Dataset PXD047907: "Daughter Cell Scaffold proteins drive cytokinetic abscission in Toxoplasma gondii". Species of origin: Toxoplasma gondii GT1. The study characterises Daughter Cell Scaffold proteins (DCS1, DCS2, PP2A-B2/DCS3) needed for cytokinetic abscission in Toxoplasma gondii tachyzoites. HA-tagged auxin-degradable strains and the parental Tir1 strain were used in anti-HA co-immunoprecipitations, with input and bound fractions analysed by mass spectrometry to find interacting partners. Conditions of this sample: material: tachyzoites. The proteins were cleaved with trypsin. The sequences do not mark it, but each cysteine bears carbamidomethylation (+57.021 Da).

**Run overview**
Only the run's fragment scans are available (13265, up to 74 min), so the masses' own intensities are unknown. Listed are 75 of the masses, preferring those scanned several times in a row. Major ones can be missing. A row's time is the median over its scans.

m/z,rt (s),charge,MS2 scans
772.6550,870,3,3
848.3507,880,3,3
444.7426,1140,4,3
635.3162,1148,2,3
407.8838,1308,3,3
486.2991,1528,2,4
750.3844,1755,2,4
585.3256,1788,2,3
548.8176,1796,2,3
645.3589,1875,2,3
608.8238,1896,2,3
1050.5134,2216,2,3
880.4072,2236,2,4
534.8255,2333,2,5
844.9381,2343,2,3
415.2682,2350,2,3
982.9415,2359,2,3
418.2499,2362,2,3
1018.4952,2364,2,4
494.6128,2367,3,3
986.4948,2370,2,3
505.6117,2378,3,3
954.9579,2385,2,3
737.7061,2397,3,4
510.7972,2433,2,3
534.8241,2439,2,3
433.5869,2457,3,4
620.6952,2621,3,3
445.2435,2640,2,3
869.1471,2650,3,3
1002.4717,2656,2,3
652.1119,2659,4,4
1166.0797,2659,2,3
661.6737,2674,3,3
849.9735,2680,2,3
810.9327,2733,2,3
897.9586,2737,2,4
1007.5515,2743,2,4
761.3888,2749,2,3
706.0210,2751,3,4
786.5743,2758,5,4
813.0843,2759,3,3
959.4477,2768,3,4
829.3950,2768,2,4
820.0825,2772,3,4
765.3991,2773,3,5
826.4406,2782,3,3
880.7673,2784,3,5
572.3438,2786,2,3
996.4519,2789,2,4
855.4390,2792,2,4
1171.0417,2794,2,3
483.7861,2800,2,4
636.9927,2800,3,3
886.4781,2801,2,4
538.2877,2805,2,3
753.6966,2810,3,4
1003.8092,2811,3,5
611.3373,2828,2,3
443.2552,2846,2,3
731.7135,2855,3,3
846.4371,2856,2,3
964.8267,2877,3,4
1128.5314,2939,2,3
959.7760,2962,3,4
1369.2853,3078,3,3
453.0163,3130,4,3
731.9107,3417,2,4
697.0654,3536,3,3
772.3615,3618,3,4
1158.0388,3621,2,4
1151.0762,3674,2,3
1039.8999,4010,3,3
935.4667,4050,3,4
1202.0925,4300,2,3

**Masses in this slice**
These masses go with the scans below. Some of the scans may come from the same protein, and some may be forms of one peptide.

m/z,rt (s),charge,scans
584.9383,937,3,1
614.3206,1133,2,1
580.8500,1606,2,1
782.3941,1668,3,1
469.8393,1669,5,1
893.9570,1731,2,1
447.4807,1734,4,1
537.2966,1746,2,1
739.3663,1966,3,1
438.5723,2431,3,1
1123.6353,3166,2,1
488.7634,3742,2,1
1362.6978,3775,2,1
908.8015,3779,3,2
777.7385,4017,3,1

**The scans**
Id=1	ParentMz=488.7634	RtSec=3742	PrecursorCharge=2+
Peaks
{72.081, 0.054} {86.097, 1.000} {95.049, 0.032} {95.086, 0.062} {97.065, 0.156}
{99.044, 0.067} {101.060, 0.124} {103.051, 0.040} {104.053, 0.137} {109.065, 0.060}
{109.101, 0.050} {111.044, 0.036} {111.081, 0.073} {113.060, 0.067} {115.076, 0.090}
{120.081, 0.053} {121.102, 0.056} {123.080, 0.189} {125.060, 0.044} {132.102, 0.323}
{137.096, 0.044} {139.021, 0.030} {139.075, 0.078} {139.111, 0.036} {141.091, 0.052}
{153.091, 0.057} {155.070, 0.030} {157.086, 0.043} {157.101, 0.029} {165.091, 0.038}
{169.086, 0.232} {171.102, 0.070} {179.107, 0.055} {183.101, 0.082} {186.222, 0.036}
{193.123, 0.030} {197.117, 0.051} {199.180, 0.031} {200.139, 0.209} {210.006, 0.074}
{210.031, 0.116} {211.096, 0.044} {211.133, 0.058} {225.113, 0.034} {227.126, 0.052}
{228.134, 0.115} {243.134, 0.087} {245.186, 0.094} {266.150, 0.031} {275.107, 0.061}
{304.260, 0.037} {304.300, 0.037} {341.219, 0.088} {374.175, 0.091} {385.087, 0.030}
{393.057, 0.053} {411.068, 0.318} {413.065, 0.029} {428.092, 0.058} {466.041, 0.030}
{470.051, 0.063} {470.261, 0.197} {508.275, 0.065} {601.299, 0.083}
Plausible peptides: {"NIIEMMLI": "99%"}
Source protein: H/ACA ribonucleoprotein complex subunit 2 (TGGT1_236580, S7VZI5)
Fragment ions: 132.102: y1, 245.186: y2, 228.134: b2, 341.219: b3, 470.261: b4, 601.299: b5, 200.139: a2, 374.175: internal-IEM, 86.097: Imm-L/I, 104.053: Imm-M

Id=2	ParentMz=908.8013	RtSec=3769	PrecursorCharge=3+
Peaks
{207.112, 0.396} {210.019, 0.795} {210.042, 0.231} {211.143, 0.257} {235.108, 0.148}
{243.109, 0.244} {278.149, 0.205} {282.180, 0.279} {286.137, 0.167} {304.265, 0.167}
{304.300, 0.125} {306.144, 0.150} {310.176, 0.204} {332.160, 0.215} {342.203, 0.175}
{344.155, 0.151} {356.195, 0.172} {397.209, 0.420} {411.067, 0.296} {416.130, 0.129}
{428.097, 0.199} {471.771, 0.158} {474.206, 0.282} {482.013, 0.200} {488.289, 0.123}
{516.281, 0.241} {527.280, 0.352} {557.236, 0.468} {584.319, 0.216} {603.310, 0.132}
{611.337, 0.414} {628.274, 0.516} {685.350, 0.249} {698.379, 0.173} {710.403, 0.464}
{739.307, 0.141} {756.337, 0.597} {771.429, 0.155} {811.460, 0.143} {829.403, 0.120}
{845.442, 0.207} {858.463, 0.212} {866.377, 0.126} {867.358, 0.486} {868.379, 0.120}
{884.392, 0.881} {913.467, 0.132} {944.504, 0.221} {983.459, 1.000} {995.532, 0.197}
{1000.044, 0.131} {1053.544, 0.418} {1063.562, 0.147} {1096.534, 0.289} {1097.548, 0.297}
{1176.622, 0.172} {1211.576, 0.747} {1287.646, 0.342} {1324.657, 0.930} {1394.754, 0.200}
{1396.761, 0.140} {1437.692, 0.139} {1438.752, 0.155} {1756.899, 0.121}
Plausible peptides: {"AYPLASLEVTNQILDIVQQACSYK": "99%"}
Source protein: H/ACA ribonucleoprotein complex subunit 2 (TGGT1_236580, S7VZI5)
Fragment ions: 310.176: y2, 397.209: y3, 557.236: y4, 628.274: y5, 756.337: y6, 884.392: y7, 983.459: y8, 1096.534: y9, 1211.576: y10, 1324.657: y11, 235.108: b2, 332.160: b3, 516.281: b5, 603.310: b6, 845.442: b8, 944.504: b9, 1287.646: b12, 739.307: y6-17, 866.377: y7-18, 867.358: y7-17, 698.379: b7-18, 207.112: a2, 488.289: a5, 211.143: internal-PL, 243.109: internal-NQ, 282.180: internal-PLA, 342.203: internal-LEV, 344.155: internal-TNQ, 356.195: internal-NQI, 611.337: internal-PLASLE

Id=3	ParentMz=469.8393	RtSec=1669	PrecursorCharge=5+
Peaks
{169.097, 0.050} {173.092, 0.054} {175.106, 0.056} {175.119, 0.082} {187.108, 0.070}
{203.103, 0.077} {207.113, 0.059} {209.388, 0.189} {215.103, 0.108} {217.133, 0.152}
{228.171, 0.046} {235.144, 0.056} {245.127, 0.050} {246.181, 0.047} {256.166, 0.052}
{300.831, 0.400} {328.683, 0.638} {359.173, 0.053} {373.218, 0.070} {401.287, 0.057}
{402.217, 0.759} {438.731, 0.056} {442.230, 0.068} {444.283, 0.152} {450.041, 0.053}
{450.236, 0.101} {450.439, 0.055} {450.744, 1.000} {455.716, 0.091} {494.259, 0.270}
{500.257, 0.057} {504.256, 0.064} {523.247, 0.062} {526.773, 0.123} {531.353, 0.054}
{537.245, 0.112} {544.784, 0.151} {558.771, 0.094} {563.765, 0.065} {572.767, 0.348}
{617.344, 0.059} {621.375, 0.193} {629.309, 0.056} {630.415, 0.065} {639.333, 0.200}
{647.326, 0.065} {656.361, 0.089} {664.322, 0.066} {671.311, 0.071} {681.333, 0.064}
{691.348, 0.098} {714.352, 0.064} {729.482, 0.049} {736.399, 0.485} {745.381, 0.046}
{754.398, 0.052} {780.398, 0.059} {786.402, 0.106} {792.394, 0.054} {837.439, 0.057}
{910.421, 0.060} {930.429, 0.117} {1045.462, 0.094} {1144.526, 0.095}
Plausible peptides: {"VDSEKHVDYAITSPFGGGRPGR": "90%"}
Source protein: Ribosomal protein RPS9 (TGGT1_248480, A0A125YWF5)
Fragment ions: 175.119: y1, 656.361: y7, 328.683: y7^2, 402.217: y8^2, 450.744: y9^2, 300.831: y9^3, 494.259: y10^2, 544.784: y11^2, 215.103: b2, 910.421: b8, 455.716: b8^2, 537.245: b9^2, 1144.526: b10, 572.767: b10^2, 629.309: b11^2, 639.333: y7-17, 786.402: y8-17, 442.230: y9-17^2, 563.765: b10-18^2, 187.108: a2, 217.133: internal-PF-28, 245.127: internal-PF, 359.173: internal-PFGG

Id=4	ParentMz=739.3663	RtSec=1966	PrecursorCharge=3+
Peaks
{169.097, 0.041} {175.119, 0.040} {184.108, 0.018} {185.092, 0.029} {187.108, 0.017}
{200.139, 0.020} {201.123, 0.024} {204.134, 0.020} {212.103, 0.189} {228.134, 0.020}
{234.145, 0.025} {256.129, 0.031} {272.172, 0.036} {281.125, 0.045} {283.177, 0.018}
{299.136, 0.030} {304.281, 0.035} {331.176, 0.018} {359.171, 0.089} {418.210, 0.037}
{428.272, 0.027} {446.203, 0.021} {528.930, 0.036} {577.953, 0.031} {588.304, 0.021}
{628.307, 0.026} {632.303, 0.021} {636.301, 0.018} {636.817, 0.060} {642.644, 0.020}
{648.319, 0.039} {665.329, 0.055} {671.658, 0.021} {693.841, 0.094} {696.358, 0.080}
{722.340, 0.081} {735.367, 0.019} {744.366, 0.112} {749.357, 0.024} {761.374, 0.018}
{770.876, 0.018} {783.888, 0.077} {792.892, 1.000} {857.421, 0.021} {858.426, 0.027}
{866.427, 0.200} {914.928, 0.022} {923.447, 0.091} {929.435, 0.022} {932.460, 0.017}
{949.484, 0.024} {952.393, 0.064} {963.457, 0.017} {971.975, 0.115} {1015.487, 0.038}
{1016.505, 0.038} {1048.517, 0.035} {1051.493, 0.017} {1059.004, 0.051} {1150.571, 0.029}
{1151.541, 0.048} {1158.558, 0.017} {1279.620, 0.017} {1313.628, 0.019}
Plausible peptides: {"VSSPNFPTGGPPEASFSERPR": "99%"}
Source protein: Uncharacterized protein (TGGT1_236560, S7URL5)
Fragment ions: 175.119: y1, 272.172: y2, 428.272: y3, 949.484: y8, 636.817: y11^2, 665.329: y12^2, 693.841: y13^2, 744.366: y14^2, 792.892: y15^2, 866.427: y16^2, 923.447: y17^2, 971.975: y18^2, 648.319: y18^3, 1015.487: y19^2, 1059.004: y20^2, 187.108: b2, 632.303: b6, 932.460: y8-17, 1158.558: y10-17, 628.307: y11-17^2, 735.367: y14-18^2, 783.888: y15-18^2, 857.421: y16-18^2, 914.928: y17-17^2, 963.457: y18-17^2, 169.097: b2-18, 256.129: b3-18, 184.108: internal-PN-28, 185.092: internal-SP, 212.103: internal-PN, 281.125: internal-SPN-18, 299.136: internal-SPN, 359.171: internal-PNF, 446.203: internal-SPNF

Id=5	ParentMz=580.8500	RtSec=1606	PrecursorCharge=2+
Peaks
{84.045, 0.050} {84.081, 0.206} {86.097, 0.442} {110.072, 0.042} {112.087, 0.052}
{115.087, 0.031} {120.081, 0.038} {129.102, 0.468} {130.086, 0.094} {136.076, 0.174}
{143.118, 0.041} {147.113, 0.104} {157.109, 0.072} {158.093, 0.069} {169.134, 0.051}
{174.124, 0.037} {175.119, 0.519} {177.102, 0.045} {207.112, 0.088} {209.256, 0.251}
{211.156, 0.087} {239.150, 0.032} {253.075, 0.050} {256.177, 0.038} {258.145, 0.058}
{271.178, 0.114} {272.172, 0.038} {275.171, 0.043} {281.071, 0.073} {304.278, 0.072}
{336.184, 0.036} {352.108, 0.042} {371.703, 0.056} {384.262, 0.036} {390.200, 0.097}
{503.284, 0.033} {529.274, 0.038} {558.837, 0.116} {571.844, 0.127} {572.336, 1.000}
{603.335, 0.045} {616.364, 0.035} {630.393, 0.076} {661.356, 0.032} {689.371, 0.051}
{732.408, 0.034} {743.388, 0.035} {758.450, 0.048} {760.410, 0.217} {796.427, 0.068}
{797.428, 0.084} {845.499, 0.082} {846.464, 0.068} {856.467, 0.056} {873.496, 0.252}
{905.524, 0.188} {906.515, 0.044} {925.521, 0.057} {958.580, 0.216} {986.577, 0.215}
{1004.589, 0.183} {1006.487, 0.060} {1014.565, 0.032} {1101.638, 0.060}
Plausible peptides: {"RVFQGTALLR": "99%"}
Source protein: Ribosomal protein RPS9 (TGGT1_248480, A0A125YWF5)
Fragment ions: 175.119: y1, 630.393: y6, 758.450: y7, 905.524: y8, 1004.589: y9, 256.177: b2, 689.371: b6, 760.410: b7, 873.496: b8, 986.577: b9, 157.109: y1-18, 158.093: y1-17, 271.178: y2-17, 384.262: y3-17, 239.150: b2-17, 336.184: b6-18^2, 743.388: b7-17, 371.703: b7-18^2, 856.467: b8-17, 845.499: a8, 958.580: a9, 571.844: precursor-18^2, 572.336: precursor-17^2, 84.045: Imm-Q-17, 86.097: Imm-L/I, 112.087: Imm-R-17, 120.081: Imm-F

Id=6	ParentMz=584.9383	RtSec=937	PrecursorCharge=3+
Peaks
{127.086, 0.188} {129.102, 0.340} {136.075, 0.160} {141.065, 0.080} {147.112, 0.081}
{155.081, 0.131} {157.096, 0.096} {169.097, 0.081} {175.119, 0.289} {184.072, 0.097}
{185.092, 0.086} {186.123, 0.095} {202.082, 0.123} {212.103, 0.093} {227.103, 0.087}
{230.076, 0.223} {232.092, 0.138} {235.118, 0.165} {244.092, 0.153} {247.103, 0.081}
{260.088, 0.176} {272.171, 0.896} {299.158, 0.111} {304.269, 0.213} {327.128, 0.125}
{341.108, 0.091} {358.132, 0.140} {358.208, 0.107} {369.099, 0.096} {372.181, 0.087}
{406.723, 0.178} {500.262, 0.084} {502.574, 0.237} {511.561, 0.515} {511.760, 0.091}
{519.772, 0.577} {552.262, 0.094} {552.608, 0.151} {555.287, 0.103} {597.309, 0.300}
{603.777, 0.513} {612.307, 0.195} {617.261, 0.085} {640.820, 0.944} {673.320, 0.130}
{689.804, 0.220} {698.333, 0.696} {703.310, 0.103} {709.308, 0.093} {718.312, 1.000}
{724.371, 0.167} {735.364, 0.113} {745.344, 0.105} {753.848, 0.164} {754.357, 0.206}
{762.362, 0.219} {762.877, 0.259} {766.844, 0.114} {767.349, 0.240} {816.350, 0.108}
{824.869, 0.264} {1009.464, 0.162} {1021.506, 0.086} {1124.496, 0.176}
Plausible peptides: {"NDQDGGGAPEAPSREPR": "99%"}
Source protein: Uncharacterized protein (TGGT1_236560, S7URL5)
Fragment ions: 175.119: y1, 272.171: y2, 406.723: y7^2, 519.772: y9^2, 555.287: y10^2, 612.307: y12^2, 640.820: y13^2, 698.333: y14^2, 762.362: y15^2, 230.076: b2, 358.132: b3, 724.371: y6-17, 1021.506: y9-17, 753.848: y15-17^2, 341.108: b3-17, 202.082: a2

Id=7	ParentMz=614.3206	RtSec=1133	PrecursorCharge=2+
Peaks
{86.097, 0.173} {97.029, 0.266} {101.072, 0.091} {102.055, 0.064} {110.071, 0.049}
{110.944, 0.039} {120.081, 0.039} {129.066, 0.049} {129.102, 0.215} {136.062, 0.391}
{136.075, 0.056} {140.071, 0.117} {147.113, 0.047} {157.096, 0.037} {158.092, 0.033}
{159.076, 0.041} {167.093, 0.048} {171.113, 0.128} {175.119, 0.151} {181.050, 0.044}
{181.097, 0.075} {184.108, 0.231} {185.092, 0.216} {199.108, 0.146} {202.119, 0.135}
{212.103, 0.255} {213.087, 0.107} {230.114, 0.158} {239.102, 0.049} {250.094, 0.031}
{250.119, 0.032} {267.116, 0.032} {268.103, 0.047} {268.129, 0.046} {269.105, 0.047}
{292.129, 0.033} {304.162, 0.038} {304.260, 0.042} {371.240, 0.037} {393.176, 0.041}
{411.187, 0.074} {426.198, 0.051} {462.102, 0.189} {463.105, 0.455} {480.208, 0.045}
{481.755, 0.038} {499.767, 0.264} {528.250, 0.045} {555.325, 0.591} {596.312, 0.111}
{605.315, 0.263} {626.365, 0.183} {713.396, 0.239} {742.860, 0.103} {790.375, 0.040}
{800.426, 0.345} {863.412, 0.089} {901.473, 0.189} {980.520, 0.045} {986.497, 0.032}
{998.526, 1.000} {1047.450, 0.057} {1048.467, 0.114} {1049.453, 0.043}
Plausible peptides: {"QTPTSSAPSPVR": "99%"}
Source protein: Uncharacterized protein (TGGT1_236560, S7URL5)
Fragment ions: 175.119: y1, 371.240: y3, 555.325: y5, 626.365: y6, 713.396: y7, 800.426: y8, 901.473: y9, 998.526: y10, 499.767: y10^2, 230.114: b2, 158.092: y1-17, 980.520: y10-18, 212.103: b2-18, 213.087: b2-17, 411.187: b4-17, 101.072: a1, 202.119: a2, 605.315: precursor-18^2, 157.096: internal-PS-28, 159.076: internal-SA, 171.113: internal-TP-28, 181.097: internal-TP-18, 185.092: internal-PS, 199.108: internal-TP

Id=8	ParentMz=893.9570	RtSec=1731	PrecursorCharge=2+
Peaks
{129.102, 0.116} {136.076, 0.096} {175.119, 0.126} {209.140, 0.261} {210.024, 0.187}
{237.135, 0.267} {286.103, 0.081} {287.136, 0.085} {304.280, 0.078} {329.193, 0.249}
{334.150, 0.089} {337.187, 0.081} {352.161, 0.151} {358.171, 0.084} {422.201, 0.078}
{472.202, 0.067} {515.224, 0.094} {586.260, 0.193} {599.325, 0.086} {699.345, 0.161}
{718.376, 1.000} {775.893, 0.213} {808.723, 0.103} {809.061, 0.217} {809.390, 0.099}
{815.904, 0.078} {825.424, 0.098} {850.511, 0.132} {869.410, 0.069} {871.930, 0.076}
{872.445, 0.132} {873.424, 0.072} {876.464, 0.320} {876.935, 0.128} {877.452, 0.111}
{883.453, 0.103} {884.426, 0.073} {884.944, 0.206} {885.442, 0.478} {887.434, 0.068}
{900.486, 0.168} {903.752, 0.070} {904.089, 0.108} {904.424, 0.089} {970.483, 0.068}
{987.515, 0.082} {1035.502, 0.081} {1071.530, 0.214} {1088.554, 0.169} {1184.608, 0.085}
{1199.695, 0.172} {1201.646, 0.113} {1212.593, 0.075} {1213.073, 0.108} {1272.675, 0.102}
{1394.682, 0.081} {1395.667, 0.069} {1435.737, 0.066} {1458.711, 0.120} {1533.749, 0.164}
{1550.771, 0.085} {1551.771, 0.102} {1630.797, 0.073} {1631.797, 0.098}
Against scan 3, this peptide measures about 558.26 Da lighter. The peaks in common include scan 3's y1. Moved by the same mass: that scan's b8 to 352.161 (b3 here), b10 to 586.260 (b5 here).
Plausible peptides: {"HVDYAITSPFGGGRPGR": "99%"}
Source protein: Ribosomal protein RPS9 (TGGT1_248480, A0A125YWF5)
Fragment ions: 175.119: y1, 329.193: y3, 900.486: y9, 987.515: y10, 1088.554: y11, 1201.646: y12, 1272.675: y13, 1435.737: y14, 718.376: y14^2, 1550.771: y15, 775.893: y15^2, 825.424: y16^2, 237.135: b2, 352.161: b3, 515.224: b4, 586.260: b5, 699.345: b6, 887.434: b8, 1458.711: b14, 883.453: y9-17, 970.483: y10-17, 1071.530: y11-17, 1184.608: y12-17, 1533.749: y15-17, 334.150: b3-18, 869.410: b8-18, 209.140: a2, 884.944: precursor-18^2, 885.442: precursor-17^2, 136.076: Imm-Y, 1551.771: y15 13C

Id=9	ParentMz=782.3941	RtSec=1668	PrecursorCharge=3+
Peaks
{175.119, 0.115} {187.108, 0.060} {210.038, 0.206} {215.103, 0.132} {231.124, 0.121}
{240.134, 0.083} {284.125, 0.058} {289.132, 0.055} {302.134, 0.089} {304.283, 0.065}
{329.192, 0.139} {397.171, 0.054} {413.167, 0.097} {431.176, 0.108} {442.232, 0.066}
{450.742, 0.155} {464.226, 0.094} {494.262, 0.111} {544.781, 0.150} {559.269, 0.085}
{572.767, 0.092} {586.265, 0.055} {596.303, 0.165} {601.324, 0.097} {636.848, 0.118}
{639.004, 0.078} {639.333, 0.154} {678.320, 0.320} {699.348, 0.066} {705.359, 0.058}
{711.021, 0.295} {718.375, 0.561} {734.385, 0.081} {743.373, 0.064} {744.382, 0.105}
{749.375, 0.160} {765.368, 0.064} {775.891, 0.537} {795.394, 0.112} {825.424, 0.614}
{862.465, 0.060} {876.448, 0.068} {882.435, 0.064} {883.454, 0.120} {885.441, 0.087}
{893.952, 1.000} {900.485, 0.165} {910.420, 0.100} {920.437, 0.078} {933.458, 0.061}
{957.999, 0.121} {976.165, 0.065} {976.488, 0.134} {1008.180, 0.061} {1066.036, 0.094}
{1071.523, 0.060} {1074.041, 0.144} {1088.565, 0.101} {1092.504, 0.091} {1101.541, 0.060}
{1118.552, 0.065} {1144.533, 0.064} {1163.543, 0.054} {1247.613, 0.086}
The same neutral mass as scan 3, at another charge and at about the same time. Recurring here: that scan's b2, b8, b10, b10^2, y1, y9^2, y10^2 and y11^2.
Plausible peptides: {"VDSEKHVDYAITSPFGGGRPGR": "99%"}
Source protein: Ribosomal protein RPS9 (TGGT1_248480, A0A125YWF5)
Fragment ions: 175.119: y1, 329.192: y3, 900.485: y9, 450.742: y9^2, 494.262: y10^2, 1088.565: y11, 544.781: y11^2, 601.324: y12^2, 636.848: y13^2, 718.375: y14^2, 775.891: y15^2, 825.424: y16^2, 893.952: y17^2, 957.999: y18^2, 1066.036: y20^2, 215.103: b2, 302.134: b3, 431.176: b4, 559.269: b5, 795.394: b7, 910.420: b8, 1144.533: b10, 572.767: b10^2, 639.333: y7-17, 883.454: y9-17, 442.232: y9-17^2, 1071.523: y11-17, 885.441: y17-17^2, 284.125: b3-18, 413.167: b4-18, 678.320: b6-18, 187.108: a2, 882.435: a8

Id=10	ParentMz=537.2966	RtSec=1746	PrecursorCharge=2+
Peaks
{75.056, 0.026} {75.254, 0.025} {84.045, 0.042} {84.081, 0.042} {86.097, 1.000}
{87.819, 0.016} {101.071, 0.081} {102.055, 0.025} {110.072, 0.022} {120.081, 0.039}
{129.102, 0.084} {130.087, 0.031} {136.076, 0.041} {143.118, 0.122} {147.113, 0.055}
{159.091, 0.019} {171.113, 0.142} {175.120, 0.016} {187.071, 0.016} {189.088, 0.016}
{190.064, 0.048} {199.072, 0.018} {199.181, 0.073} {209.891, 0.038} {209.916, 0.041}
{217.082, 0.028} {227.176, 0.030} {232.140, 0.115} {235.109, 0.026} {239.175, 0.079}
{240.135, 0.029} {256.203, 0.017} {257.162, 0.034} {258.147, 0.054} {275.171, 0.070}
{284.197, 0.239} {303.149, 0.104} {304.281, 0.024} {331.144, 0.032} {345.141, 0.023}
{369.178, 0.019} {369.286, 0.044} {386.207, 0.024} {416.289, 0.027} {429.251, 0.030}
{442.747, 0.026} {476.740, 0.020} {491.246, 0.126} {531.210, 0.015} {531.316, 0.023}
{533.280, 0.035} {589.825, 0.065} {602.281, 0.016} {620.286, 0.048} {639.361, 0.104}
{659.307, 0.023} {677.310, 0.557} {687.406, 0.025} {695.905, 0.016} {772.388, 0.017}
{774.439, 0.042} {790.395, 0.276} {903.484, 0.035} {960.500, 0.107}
Plausible peptides: {"LGLLGESEQK": "99%"}
Source protein: Ribosomal protein RPS9 (TGGT1_248480, A0A125YWF5)
Fragment ions: 147.113: y1, 275.171: y2, 491.246: y4, 620.286: y5, 677.310: y6, 790.395: y7, 903.484: y8, 960.500: y9, 171.113: b2, 284.197: b3, 129.102: y1-18, 130.087: y1-17, 257.162: y2-18, 258.147: y2-17, 386.207: y3-18, 602.281: y5-18, 772.388: y7-18, 143.118: a2, 256.203: a3, 187.071: internal-GE, 189.088: internal-ES-28, 199.072: internal-ES-18, 199.181: internal-LL-28, 217.082: internal-ES, 227.176: internal-LL, 345.141: internal-SEQ, 84.045: Imm-E-18, 84.081: Imm-K-17, 86.097: Imm-L/I, 101.071: Imm-Q, 102.055: Imm-E

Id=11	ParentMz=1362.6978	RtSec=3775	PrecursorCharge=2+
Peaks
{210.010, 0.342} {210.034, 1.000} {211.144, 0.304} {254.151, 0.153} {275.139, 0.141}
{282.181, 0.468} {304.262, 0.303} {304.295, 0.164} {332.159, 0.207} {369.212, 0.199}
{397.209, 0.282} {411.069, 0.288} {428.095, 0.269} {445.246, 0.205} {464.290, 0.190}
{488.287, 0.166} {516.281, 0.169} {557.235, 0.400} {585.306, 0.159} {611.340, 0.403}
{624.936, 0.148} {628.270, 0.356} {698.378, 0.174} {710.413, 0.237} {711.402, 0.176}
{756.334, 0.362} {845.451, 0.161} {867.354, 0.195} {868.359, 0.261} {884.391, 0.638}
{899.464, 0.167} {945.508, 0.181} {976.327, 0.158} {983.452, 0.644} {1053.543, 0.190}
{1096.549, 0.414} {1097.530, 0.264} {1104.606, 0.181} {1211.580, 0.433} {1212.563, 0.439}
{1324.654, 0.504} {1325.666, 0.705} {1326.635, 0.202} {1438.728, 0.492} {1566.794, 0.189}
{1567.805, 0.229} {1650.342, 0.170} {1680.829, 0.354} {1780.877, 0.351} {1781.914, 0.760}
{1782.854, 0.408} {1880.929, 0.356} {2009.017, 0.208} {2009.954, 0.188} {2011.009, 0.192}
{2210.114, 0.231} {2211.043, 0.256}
The same neutral mass as scan 2, in a different charge state and at about the same time. The peaks in common include scan 2's y4, y5, y6, y7, y8, y9, y10 and y11.
Plausible peptides: {"AYPLASLEVTNQILDIVQQACSYK": "99%"}
Source protein: H/ACA ribonucleoprotein complex subunit 2 (TGGT1_236580, S7VZI5)
Fragment ions: 397.209: y3, 557.235: y4, 628.270: y5, 756.334: y6, 884.391: y7, 983.452: y8, 1096.549: y9, 1211.580: y10, 1324.654: y11, 1780.877: y15, 2009.017: y17, 332.159: b3, 445.246: b4, 516.281: b5, 845.451: b8, 867.354: y7-17, 585.306: b6-18, 698.378: b7-18, 488.287: a5, 282.181: internal-PLA, 369.212: internal-PLAS, 611.340: internal-PLASLE, 1325.666: y11 13C

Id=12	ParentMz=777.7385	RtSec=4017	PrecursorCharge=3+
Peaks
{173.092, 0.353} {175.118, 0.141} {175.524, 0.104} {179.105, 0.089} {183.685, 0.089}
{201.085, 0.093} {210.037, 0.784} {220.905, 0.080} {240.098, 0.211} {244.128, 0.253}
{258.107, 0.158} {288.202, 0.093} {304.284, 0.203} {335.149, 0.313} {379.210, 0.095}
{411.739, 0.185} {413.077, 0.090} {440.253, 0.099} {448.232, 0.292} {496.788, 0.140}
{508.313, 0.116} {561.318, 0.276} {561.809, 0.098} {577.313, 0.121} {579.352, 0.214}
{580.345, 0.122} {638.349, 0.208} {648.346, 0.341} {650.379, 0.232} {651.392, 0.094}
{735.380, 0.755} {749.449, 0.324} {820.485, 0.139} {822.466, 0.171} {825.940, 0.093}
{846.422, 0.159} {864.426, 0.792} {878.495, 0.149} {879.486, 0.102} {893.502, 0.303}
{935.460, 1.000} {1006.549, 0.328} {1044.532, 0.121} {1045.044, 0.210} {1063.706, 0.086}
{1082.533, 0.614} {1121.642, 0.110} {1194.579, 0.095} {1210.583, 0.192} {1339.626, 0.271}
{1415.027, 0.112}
Plausible peptides: {"TAAPPSLLAAVEQFAESSLLCR": "99%"}
Source protein: Uncharacterized protein (TGGT1_236560, S7URL5)
Fragment ions: 175.118: y1, 335.149: y2, 448.232: y3, 561.318: y4, 648.346: y5, 735.380: y6, 864.426: y7, 935.460: y8, 1082.533: y9, 1210.583: y10, 1339.626: y11, 1044.532: y19^2, 173.092: b2, 244.128: b3, 638.349: b7, 822.466: b9, 893.502: b10, 846.422: y7-18, 201.085: internal-AE, 240.098: internal-EQ-18, 258.107: internal-EQ, 508.313: internal-PPSLL, 579.352: internal-PPSLLA

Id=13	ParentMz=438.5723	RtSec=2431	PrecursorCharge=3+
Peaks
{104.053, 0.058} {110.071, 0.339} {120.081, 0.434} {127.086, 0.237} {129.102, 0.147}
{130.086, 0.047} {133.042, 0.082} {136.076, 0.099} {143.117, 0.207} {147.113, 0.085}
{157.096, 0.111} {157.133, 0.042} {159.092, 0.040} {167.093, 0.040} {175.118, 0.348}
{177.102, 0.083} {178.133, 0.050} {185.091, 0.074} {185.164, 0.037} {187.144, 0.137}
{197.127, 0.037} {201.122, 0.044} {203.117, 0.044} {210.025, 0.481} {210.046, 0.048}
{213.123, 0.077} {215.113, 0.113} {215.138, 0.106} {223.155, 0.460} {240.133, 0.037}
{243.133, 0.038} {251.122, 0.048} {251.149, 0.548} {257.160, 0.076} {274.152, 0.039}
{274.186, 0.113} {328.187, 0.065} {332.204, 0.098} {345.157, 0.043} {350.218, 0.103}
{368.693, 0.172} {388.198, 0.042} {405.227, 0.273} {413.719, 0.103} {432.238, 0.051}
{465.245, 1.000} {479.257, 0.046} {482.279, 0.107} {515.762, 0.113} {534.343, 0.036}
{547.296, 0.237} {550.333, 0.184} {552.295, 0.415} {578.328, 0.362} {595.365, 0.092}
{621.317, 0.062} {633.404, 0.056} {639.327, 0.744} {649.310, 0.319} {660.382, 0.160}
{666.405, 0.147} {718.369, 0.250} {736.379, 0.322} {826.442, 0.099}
Plausible peptides: {"HIVDIPSFMVR": "99%"}
Source protein: Ribosomal protein RPS9 (TGGT1_248480, A0A125YWF5)
Fragment ions: 175.118: y1, 274.186: y2, 405.227: y3, 203.117: y3^2, 552.295: y4, 639.327: y5, 736.379: y6, 368.693: y6^2, 251.149: b2, 350.218: b3, 465.245: b4, 578.328: b5, 257.160: y2-17, 388.198: y3-17, 621.317: y5-18, 718.369: y6-18, 332.204: b3-18, 223.155: a2, 550.333: a5, 157.096: internal-PS-28, 185.091: internal-PS, 328.187: internal-IVD, 104.053: Imm-M, 110.071: Imm-H, 120.081: Imm-F

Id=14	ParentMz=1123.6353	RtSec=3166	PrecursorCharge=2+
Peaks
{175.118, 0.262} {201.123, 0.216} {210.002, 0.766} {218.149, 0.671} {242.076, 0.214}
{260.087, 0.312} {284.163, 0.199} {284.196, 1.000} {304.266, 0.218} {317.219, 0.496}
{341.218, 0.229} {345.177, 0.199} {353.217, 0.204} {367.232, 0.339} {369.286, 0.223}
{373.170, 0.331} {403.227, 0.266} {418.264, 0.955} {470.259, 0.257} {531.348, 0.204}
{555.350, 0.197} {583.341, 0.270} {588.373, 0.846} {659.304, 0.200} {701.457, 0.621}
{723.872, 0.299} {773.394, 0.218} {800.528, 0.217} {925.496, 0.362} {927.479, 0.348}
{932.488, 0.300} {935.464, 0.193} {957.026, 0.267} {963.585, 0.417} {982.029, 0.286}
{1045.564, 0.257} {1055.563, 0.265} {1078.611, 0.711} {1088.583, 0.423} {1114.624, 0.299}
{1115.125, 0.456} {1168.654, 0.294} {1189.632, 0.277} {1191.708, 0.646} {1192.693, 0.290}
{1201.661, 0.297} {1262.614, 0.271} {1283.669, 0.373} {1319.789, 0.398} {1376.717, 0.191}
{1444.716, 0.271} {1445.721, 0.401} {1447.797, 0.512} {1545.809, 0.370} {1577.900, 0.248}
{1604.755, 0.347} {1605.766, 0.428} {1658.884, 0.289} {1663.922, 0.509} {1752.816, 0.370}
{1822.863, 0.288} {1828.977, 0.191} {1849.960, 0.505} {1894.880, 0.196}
Relative to scan 10, the neutral mass is about 1172.68 Da heavier. Shared peaks include scan 10's b3. Shifted by that mass: that scan's y1 to 1319.789 (y12 here), y4 to 1663.922 (y15 here), y6 to 1849.960 (y17 here).
Plausible peptides: {"LGLLGESEQKLDYVLGLTVAK": "99%"}
Source protein: Ribosomal protein RPS9 (TGGT1_248480, A0A125YWF5)
Fragment ions: 218.149: y2, 317.219: y3, 418.264: y4, 531.348: y5, 588.373: y6, 701.457: y7, 800.528: y8, 963.585: y9, 1078.611: y10, 1191.708: y11, 1319.789: y12, 1663.922: y15, 1849.960: y17, 925.496: y17^2, 982.029: y18^2, 284.196: b3, 583.341: b6, 927.479: b9, 1055.563: b10, 1168.654: b11, 1283.669: b12, 723.872: b13^2, 1545.809: b14, 1658.884: b15, 1828.977: b17, 201.123: y2-17, 957.026: b18-17^2, 555.350: a6, 1114.624: precursor-18^2, 1115.125: precursor-17^2, 341.218: internal-GLLG

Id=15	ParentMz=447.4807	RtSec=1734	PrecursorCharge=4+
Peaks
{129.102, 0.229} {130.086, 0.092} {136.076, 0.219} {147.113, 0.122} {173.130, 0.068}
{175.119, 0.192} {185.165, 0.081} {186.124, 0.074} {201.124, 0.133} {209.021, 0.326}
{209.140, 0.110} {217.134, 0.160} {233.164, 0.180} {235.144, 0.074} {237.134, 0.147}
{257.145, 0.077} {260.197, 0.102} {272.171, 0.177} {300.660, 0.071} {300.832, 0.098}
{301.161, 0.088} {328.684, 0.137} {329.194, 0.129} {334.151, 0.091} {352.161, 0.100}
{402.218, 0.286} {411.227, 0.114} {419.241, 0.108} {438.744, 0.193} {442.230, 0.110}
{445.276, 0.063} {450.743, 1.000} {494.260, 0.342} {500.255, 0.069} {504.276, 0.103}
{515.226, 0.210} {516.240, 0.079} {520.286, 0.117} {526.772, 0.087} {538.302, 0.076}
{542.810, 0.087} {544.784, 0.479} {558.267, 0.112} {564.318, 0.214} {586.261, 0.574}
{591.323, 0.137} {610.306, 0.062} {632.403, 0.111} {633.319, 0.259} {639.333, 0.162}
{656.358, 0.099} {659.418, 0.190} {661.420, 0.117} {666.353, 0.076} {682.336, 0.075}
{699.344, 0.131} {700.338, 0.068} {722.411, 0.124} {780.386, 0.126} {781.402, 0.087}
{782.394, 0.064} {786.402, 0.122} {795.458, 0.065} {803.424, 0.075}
The same neutral mass as scan 8, at another charge and at about the same time. Shared peaks include scan 8's b2, b3, b4, b5, b6, y1 and y3.
Plausible peptides: {"HVDYAITSPFGGGRPGR": "99%"}
Source protein: Ribosomal protein RPS9 (TGGT1_248480, A0A125YWF5)
Fragment ions: 175.119: y1, 329.194: y3, 656.358: y7, 328.684: y7^2, 803.424: y8, 402.218: y8^2, 450.743: y9^2, 300.832: y9^3, 494.260: y10^2, 544.784: y11^2, 237.134: b2, 352.161: b3, 515.226: b4, 586.261: b5, 699.344: b6, 639.333: y7-17, 786.402: y8-17, 442.230: y9-17^2, 334.151: b3-18, 209.140: a2, 558.267: a5, 136.076: Imm-Y

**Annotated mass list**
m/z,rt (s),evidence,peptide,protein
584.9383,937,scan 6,NDQDGGGAPEAPSREPR,Uncharacterized protein (S7URL5)
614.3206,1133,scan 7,QTPTSSAPSPVR,Uncharacterized protein (S7URL5)
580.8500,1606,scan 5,RVFQGTALLR,Ribosomal protein RPS9 (A0A125YWF5)
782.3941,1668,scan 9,VDSEKHVDYAITSPFGGGRPGR,Ribosomal protein RPS9 (A0A125YWF5)
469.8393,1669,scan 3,VDSEKHVDYAITSPFGGGRPGR,Ribosomal protein RPS9 (A0A125YWF5)
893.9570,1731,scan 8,HVDYAITSPFGGGRPGR,Ribosomal protein RPS9 (A0A125YWF5)
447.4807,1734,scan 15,HVDYAITSPFGGGRPGR,Ribosomal protein RPS9 (A0A125YWF5)
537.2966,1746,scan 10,LGLLGESEQK,Ribosomal protein RPS9 (A0A125YWF5)
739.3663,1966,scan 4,VSSPNFPTGGPPEASFSERPR,Uncharacterized protein (S7URL5)
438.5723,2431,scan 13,HIVDIPSFMVR,Ribosomal protein RPS9 (A0A125YWF5)
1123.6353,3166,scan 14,LGLLGESEQKLDYVLGLTVAK,Ribosomal protein RPS9 (A0A125YWF5)
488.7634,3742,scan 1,NIIEMMLI,H/ACA ribonucleoprotein complex subunit 2 (S7VZI5)
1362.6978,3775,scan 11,AYPLASLEVTNQILDIVQQACSYK,H/ACA ribonucleoprotein complex subunit 2 (S7VZI5)
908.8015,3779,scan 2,AYPLASLEVTNQILDIVQQACSYK,H/ACA ribonucleoprotein complex subunit 2 (S7VZI5)
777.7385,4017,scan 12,TAAPPSLLAAVEQFAESSLLCR,Uncharacterized protein (S7URL5)

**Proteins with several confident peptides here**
- Scans 1, 2 and 11: 2 peptides of H/ACA ribonucleoprotein complex subunit 2 (TGGT1_236580, S7VZI5). These scans cover residues 64-87 and 175-182 of its 182 residues.
- Scans 3, 5, 8, 9, 10, 13, 14 and 15: 6 peptides of Ribosomal protein RPS9 (TGGT1_248480, A0A125YWF5). These scans cover residues 69-78, 83-103 and 139-171 of its 188 residues.
- Scans 4, 6, 7 and 12: 4 peptides of Uncharacterized protein (TGGT1_236560, S7URL5). These scans cover residues 45-65, 253-274, 496-507 and 1063-1079 of its 2479 residues.